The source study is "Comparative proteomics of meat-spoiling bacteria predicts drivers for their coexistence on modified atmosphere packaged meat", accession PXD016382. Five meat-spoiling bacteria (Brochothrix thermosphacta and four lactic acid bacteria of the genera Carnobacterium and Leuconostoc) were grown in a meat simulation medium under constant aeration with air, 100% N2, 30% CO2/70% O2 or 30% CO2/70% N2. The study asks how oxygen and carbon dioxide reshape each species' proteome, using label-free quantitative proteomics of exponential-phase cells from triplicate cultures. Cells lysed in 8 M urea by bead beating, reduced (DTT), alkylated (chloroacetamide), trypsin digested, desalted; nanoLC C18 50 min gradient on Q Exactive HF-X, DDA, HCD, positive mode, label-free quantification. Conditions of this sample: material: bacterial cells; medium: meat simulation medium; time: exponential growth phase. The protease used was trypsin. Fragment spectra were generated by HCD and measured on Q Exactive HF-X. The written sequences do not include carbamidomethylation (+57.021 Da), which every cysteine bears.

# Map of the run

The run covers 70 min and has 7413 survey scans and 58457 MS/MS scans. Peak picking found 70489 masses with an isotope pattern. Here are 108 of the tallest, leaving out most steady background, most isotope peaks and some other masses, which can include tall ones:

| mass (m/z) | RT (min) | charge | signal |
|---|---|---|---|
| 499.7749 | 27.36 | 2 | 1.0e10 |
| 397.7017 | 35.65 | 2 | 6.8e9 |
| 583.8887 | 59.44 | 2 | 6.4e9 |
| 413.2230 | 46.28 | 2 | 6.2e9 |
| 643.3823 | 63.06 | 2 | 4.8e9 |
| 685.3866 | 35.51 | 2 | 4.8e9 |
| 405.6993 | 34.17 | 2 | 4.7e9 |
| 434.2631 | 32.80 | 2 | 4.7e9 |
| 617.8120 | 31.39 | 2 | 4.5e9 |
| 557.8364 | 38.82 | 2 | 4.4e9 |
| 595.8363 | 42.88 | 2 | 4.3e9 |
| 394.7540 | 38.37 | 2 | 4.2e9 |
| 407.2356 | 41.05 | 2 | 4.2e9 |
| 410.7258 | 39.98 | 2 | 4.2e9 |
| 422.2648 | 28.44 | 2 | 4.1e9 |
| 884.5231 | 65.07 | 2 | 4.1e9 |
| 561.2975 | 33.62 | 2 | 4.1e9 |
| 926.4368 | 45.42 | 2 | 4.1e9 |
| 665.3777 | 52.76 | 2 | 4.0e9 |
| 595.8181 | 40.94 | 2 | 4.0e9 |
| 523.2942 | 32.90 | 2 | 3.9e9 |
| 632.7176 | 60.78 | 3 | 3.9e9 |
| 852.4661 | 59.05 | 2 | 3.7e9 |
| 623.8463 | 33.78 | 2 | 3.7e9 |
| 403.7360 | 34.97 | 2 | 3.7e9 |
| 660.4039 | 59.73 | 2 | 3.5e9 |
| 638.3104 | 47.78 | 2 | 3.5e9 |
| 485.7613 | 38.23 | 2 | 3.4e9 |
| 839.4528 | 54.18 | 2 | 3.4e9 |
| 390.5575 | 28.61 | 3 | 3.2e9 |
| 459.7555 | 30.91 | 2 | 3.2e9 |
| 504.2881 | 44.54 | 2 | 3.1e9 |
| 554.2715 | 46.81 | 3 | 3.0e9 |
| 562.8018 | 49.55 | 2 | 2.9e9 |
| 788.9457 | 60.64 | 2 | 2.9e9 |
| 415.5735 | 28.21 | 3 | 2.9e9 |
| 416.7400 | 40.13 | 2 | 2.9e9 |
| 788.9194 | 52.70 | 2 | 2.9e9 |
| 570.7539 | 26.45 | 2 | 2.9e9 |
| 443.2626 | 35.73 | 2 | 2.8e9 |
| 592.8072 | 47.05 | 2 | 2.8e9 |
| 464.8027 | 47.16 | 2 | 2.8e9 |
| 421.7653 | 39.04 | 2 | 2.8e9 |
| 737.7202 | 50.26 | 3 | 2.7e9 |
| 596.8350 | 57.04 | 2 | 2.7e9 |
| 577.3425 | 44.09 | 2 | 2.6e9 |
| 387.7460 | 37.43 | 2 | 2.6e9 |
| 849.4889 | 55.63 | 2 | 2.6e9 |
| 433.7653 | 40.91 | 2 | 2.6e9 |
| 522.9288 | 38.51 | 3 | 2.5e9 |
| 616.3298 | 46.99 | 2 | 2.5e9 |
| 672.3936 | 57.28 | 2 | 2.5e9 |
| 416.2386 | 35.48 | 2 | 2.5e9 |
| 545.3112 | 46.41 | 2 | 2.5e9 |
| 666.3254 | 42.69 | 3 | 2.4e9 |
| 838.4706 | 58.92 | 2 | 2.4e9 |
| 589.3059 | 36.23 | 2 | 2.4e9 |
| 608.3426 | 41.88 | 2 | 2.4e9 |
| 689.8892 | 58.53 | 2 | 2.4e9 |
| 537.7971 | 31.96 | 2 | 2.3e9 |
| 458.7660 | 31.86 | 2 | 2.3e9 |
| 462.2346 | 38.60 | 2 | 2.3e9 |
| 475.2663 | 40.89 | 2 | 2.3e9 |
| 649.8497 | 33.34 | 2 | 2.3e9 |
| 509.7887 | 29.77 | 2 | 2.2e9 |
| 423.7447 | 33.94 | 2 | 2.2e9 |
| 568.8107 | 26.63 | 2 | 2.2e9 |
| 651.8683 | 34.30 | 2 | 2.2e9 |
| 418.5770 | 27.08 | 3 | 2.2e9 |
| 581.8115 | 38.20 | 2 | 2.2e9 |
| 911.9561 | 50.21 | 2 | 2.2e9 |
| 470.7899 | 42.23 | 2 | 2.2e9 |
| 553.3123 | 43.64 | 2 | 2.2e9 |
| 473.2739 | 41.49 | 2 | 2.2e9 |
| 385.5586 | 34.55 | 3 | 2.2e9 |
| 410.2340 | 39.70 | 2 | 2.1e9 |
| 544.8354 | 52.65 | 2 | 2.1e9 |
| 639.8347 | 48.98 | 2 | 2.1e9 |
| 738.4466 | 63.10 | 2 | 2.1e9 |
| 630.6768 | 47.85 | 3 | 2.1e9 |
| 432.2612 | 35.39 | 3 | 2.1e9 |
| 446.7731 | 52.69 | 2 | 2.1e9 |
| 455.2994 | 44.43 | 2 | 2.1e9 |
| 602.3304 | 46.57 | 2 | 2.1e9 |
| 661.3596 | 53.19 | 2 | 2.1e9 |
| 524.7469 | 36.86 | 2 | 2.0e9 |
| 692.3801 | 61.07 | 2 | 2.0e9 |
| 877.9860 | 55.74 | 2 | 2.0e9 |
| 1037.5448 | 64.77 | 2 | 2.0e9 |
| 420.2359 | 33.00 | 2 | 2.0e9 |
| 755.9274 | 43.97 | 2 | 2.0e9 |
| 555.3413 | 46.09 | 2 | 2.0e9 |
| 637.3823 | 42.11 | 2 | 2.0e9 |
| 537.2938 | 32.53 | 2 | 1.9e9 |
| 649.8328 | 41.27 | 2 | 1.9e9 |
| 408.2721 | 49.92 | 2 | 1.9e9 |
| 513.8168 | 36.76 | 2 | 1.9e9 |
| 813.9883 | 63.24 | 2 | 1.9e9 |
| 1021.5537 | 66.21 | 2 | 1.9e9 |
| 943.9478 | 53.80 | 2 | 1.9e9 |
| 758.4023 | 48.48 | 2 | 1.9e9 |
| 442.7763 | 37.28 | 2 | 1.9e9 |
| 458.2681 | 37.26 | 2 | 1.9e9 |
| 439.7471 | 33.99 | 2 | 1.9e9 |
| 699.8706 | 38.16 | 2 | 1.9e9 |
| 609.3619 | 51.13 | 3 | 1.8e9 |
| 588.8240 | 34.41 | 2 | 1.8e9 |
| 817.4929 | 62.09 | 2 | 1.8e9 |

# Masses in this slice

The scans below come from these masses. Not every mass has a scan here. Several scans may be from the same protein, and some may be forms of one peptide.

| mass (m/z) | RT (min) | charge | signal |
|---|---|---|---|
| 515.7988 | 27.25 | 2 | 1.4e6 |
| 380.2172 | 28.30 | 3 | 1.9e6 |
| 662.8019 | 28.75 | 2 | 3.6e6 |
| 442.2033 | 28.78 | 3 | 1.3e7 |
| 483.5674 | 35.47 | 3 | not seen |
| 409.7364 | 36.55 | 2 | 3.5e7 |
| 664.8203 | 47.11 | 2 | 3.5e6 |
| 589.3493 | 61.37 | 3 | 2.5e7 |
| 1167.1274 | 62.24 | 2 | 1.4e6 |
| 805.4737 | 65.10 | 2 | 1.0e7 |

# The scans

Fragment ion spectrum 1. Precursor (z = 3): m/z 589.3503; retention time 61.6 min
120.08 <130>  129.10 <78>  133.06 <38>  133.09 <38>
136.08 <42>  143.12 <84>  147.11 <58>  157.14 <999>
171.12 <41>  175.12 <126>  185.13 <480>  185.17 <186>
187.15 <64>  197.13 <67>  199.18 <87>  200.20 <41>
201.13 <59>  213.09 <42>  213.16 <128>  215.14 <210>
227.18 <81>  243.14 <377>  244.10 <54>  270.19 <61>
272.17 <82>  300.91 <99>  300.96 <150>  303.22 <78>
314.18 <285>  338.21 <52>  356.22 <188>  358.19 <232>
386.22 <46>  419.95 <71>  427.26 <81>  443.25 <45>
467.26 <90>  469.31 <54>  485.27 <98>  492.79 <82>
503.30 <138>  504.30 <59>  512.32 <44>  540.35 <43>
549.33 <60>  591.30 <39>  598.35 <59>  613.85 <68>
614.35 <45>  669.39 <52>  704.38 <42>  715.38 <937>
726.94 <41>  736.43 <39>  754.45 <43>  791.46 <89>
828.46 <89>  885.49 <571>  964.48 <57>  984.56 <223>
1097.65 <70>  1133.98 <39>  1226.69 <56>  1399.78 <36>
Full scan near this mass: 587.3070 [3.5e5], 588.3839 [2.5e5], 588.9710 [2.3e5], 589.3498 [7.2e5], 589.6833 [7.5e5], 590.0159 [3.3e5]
Fragment matches: [(175.12, "y1"), (303.22, "y2"), (503.30, "y4"), (715.38, "y6"), (358.19, "y6 2+"), (828.46, "y7"), (885.49, "y8"), (443.25, "y8 2+"), (984.56, "y9"), (492.79, "y9 2+"), (1097.65, "y10"), (549.33, "y10 2+"), (1226.69, "y11"), (613.85, "y11 2+"), (726.94, "y13 2+"), (791.46, "y14 2+"), (185.13, "b2"), (314.18, "b3"), (427.26, "b4"), (540.35, "b5"), (669.39, "b6"), (157.14, "a2"), (143.12, "int(GI-CO)"), (171.12, "int(GI)"), (185.17, "int(LV-CO)"), (199.18, "int(LL-CO)"), (213.09, "int(PD)"), (213.16, "int(LV)"), (215.14, "int(IE-CO)"), (227.18, "int(LL)"), (243.14, "int(IE)"), (270.19, "int(LVG)"), (338.21, "int(IEL-H2O)"), (356.22, "int(IEL)"), (469.31, "int(IELL)"), (485.27, "int(ELLE)")]
Peptide candidates:
  AIELLELVGIPDAEKR | high
From: ABC transporter ATP-binding protein (oppD, A0A1D2K3E4)

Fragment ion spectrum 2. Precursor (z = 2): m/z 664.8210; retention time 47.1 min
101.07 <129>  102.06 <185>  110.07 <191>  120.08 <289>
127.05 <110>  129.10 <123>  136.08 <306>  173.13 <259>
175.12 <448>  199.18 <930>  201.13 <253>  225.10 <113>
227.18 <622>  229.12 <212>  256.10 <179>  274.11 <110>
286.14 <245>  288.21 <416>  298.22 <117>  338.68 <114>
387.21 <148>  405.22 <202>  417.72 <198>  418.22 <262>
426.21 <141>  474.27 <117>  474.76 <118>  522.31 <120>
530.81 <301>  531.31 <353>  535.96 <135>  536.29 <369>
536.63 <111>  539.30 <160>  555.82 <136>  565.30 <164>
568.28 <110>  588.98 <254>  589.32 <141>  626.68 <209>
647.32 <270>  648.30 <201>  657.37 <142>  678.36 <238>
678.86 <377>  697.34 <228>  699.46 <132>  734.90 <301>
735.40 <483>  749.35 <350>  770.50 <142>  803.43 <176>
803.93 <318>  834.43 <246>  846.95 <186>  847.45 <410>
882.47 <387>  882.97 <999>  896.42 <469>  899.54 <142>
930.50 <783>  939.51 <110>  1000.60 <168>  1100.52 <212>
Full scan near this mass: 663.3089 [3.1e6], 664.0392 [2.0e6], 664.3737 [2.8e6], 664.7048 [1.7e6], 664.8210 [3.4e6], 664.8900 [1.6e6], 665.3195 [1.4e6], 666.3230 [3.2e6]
Fragment matches: [(175.12, "y1"), (405.22, "y3"), (648.30, "y5"), (749.35, "y6"), (896.42, "y7"), (1100.52, "y9"), (229.12, "b2"), (286.14, "b3"), (387.21, "y3-H2O"), (201.13, "a2"), (102.06, "imm E"), (120.08, "imm F")]
Peptide candidates:
  LDGFFTNETER | high
From: GP-PDE domain-containing protein (CNY62_10910, A0A291C0D9)

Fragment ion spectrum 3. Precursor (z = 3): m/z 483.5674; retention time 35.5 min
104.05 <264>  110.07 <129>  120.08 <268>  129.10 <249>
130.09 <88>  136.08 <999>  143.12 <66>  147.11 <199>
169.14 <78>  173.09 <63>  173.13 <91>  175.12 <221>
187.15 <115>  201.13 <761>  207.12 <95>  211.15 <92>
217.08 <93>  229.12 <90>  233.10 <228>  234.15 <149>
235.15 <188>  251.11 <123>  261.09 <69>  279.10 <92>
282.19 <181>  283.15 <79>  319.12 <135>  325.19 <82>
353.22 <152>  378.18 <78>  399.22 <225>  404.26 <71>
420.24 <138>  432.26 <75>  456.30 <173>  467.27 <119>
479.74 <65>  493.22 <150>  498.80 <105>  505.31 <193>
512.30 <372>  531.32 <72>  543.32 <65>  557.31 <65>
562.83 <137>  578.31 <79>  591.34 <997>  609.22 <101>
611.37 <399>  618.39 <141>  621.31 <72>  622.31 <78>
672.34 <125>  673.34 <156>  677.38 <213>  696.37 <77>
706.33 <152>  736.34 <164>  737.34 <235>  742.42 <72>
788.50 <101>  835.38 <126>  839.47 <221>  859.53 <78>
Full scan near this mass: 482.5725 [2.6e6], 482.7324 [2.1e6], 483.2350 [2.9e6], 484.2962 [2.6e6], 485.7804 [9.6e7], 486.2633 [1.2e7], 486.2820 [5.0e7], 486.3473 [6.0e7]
Fragment matches: [(175.12, "y1"), (399.22, "y3"), (512.30, "y4"), (611.37, "y5"), (742.42, "y6"), (839.47, "y7"), (420.24, "y7 2+"), (279.10, "b2"), (609.22, "b5"), (261.09, "b2-H2O"), (251.11, "a2"), (104.05, "imm M"), (110.07, "imm H"), (136.08, "imm Y")]
Peptide candidates:
  YDSENPMVISHR at M+1 | high
From: GP-PDE domain-containing protein (CNY62_10910, A0A291C0D9)

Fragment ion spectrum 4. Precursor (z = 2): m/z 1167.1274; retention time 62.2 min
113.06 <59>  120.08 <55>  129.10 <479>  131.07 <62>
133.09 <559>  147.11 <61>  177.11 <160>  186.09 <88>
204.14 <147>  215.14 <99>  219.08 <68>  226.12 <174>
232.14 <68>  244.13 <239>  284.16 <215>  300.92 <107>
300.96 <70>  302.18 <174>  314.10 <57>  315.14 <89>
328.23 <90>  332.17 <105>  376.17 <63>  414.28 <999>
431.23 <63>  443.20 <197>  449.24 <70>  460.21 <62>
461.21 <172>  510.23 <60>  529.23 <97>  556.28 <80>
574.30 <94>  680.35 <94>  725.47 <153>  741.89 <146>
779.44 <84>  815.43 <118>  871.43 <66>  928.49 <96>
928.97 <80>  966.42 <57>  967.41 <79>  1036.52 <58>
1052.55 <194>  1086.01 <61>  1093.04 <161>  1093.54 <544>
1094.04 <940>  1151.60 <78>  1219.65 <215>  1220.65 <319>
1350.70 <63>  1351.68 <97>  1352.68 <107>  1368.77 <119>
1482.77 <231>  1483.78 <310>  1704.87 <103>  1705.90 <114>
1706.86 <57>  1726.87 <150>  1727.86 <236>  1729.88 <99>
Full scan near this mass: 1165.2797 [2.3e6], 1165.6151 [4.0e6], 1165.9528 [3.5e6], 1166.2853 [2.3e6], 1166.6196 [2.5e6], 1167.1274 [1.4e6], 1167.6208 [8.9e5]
Fragment matches: [(147.11, "y1"), (204.14, "y2"), (414.28, "y4"), (725.47, "y7"), (1368.77, "y13"), (461.21, "b4"), (574.30, "b5"), (129.10, "y1-H2O"), (443.20, "b4-H2O"), (556.28, "b5-H2O"), (215.14, "a2"), (284.16, "int(TSL-H2O)"), (302.18, "int(TSL)"), (332.17, "int(IAM[Oxidation])"), (120.08, "imm F")]
Peptide candidates:
  EIAM[Oxidation]IFQDPMTSLNPTIPIGK at M+1 | fairly high
From: ABC transporter ATP-binding protein (oppD, A0A1D2K3E4)

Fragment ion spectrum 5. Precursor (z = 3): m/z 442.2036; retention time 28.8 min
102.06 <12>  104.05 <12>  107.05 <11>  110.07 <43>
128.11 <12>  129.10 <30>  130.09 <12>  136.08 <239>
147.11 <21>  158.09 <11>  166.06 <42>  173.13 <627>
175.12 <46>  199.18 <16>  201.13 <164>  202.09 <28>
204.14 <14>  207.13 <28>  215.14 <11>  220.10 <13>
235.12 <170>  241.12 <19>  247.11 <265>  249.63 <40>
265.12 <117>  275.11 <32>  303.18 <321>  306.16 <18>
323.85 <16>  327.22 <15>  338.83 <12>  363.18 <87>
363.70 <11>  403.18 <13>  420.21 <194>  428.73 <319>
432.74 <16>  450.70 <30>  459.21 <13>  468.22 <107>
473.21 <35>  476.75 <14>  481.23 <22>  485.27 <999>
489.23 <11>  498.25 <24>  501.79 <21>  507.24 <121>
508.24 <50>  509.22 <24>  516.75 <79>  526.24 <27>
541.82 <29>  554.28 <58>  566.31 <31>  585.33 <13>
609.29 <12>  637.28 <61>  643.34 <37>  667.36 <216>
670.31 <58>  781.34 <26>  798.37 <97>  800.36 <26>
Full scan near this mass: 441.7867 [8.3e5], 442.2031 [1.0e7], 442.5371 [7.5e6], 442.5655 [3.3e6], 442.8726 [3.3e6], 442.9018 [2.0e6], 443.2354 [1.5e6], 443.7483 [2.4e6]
Fragment matches: [(175.12, "y1"), (306.16, "y2"), (363.18, "y3"), (420.21, "y4"), (507.24, "y5"), (670.31, "y6"), (798.37, "y7"), (468.22, "y8 2+"), (516.75, "y9 2+"), (158.09, "y1-NH3"), (403.18, "y4-NH3"), (489.23, "y5-H2O"), (781.34, "y7-NH3"), (459.21, "y8-H2O 2+"), (508.24, "y9-NH3 2+"), (275.11, "b2-H2O"), (509.22, "b4-H2O"), (637.28, "b5-H2O"), (102.06, "a1"), (265.12, "a2"), (104.05, "imm M"), (110.07, "imm H"), (136.08, "imm Y")]
Peptide candidates:
  EYPHQYSGGMR | high
From: ABC transporter ATP-binding protein (oppD, A0A1D2K3E4)

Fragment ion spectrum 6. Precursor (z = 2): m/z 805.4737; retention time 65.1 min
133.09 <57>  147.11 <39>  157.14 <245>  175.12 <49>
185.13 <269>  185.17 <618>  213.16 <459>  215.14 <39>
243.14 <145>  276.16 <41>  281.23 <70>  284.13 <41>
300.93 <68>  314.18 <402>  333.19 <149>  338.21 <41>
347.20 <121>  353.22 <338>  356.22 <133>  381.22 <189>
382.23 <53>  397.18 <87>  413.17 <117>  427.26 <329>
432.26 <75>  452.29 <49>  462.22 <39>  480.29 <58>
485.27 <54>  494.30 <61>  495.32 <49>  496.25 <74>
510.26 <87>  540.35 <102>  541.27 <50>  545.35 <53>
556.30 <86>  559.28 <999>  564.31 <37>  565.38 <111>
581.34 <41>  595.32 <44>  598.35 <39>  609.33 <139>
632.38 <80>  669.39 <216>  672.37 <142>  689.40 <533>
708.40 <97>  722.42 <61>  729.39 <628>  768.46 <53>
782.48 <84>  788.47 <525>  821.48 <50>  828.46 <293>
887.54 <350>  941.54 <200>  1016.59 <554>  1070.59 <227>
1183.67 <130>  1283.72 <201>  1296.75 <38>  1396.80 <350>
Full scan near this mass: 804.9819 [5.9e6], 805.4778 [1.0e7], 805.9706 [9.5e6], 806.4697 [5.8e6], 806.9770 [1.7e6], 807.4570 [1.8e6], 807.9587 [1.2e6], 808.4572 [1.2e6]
Compared with scan 1, this peptide measures about 156.10 Da lighter. Shared peaks include scan 1's b2, b3, b4, b5 and b6. Moved by the same mass: scan 1's y2 to 147.11 (y1 here), y4 to 347.20 (y3 here), y6 to 559.28 (y5 here), y7 to 672.37 (y6 here), y8 to 729.39 (y7 here).
Fragment matches: [(147.11, "y1"), (276.16, "y2"), (347.20, "y3"), (462.22, "y4"), (559.28, "y5"), (672.37, "y6"), (729.39, "y7"), (828.46, "y8"), (941.54, "y9"), (1070.59, "y10"), (1183.67, "y11"), (1296.75, "y12"), (185.13, "b2"), (314.18, "b3"), (427.26, "b4"), (540.35, "b5"), (669.39, "b6"), (782.48, "b7"), (541.27, "y5-H2O"), (157.14, "a2"), (185.17, "int(LV-CO)"), (213.16, "int(LV)"), (215.14, "int(IE-CO)"), (243.14, "int(IE)"), (284.13, "int(PDA)"), (338.21, "int(IEL-H2O)"), (356.22, "int(IEL)"), (413.17, "int(PDAE)"), (485.27, "int(ELLE)")]
Peptide candidates:
  AIELLELVGIPDAEK | fairly high
From: ABC transporter ATP-binding protein (oppD, A0A1D2K3E4)

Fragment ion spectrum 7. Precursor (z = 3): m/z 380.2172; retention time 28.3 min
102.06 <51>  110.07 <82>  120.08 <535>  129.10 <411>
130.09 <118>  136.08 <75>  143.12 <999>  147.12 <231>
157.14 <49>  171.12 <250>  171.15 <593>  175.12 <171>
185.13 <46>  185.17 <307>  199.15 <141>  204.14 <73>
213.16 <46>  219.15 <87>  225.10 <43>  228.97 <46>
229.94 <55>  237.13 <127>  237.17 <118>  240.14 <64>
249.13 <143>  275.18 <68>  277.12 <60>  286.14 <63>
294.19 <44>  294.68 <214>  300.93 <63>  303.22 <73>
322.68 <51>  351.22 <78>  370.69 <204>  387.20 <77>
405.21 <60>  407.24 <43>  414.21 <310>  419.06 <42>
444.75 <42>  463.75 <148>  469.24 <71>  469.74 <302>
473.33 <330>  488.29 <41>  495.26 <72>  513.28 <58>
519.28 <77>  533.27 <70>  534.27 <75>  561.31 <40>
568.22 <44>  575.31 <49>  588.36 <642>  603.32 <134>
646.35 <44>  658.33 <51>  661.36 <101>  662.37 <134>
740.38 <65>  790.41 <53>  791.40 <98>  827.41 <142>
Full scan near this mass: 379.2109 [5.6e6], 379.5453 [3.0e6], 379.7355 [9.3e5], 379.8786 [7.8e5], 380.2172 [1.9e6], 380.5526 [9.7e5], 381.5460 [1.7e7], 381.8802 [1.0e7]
Fragment matches: [(147.12, "y1"), (488.29, "y4"), (603.32, "y5"), (740.38, "y6"), (370.69, "y6 2+"), (827.41, "y7"), (414.21, "y7 2+"), (463.75, "y8 2+"), (513.28, "y9 2+"), (213.16, "b2"), (129.10, "y1-H2O"), (130.09, "y1-NH3"), (405.21, "y7-H2O 2+"), (185.17, "a2"), (110.07, "imm H")]
Peptide candidates:
  LVVSHDNNLK | high
From: GP-PDE domain-containing protein (CNY62_10910, A0A291C0D9)

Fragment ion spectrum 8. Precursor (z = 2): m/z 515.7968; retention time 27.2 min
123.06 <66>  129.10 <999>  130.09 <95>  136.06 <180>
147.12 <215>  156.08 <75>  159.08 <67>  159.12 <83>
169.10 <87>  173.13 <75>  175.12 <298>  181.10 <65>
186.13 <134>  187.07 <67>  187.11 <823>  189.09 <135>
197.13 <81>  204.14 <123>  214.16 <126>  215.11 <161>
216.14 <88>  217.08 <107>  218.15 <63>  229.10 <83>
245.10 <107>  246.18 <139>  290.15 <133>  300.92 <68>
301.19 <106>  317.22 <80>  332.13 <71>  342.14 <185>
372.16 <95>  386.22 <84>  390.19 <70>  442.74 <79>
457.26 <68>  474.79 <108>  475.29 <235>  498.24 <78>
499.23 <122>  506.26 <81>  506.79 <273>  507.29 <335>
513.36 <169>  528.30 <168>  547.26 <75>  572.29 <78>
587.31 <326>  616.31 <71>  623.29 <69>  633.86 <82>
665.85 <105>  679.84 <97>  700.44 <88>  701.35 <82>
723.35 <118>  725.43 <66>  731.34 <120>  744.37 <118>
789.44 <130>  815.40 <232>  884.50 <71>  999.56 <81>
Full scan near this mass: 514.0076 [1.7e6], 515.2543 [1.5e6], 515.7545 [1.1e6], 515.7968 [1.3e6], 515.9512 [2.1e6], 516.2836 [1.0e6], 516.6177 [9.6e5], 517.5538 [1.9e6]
Fragment matches: [(147.12, "y1"), (513.36, "y4"), (789.44, "y6"), (442.74, "b7 2+"), (130.09, "y1-NH3"), (725.43, "y6-CH4SO"), (386.22, "y6-H2O 2+"), (884.50, "y7-H2O"), (372.16, "b3-NH3"), (214.16, "a2")]
Peptide candidates:
  QIM[Oxidation]EPLRK | fairly high
From: ABC transporter ATP-binding protein (oppD, A0A1D2K3E4)

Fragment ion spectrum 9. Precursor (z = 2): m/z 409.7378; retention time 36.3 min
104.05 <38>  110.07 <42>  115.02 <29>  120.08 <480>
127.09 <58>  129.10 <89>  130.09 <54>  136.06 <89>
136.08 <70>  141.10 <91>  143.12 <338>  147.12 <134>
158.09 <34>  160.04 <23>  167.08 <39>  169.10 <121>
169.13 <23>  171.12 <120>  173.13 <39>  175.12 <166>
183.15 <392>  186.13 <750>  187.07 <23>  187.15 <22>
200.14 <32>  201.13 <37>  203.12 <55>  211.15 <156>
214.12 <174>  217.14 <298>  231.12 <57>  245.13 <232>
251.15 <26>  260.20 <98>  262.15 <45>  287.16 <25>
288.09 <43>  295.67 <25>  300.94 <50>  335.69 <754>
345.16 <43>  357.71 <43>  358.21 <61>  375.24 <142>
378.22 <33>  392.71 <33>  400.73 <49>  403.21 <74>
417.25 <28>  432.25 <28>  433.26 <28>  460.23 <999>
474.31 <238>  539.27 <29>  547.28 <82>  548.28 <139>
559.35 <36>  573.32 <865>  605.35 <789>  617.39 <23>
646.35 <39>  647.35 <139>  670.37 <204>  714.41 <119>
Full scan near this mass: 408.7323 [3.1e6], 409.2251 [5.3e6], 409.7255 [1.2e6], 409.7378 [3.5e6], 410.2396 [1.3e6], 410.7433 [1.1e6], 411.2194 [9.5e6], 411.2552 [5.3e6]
Fragment matches: [(175.12, "y1"), (262.15, "y2"), (375.24, "y3"), (474.31, "y4"), (605.35, "y5"), (214.12, "b2"), (345.16, "b3"), (158.09, "y1-NH3"), (358.21, "y3-NH3"), (186.13, "a2"), (400.73, "parent-H2O 2+"), (104.05, "imm M")]
Peptide candidates:
  NVMVISR | high
From: Putative integral inner membrane protein (BTBSAS_70063, A0A2X0PVC3)
Looks chimeric with: FPLGGNGR [z=2] - b2 245.13, y4 403.21, y5 460.23, y6 573.32, y7 670.37

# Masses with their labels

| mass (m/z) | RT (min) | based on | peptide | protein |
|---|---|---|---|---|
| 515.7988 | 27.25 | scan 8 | QIM[Oxidation]EPLRK | oppD |
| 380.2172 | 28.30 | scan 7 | LVVSHDNNLK | GP-PDE domain-containing protein (A0A291C0D9) |
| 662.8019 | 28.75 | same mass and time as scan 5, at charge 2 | EYPHQYSGGMR | oppD |
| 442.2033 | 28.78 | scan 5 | EYPHQYSGGMR | oppD |
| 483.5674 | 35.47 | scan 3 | YDSENPMVISHR at M+1 | GP-PDE domain-containing protein (A0A291C0D9) |
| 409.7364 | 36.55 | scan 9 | NVMVISR | Putative integral inner membrane protein (A0A2X0PVC3) |
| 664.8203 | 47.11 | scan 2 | LDGFFTNETER | GP-PDE domain-containing protein (A0A291C0D9) |
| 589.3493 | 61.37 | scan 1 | AIELLELVGIPDAEKR | oppD |
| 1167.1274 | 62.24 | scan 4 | EIAM[Oxidation]IFQDPMTSLNPTIPIGK at M+1 | oppD |
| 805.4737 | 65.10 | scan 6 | AIELLELVGIPDAEK | oppD |

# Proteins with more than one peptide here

- Scans 1, 4, 5, 6 and 8: 5 peptides of ABC transporter ATP-binding protein (oppD, A0A1D2K3E4). These scans cover residues 94-122, 135-150 and 153-163 of its 351 residues.
- Scans 2, 3 and 7: 3 peptides of GP-PDE domain-containing protein (CNY62_10910, A0A291C0D9). These scans cover residues 109-120, 157-166 and 330-340 of its 346 residues.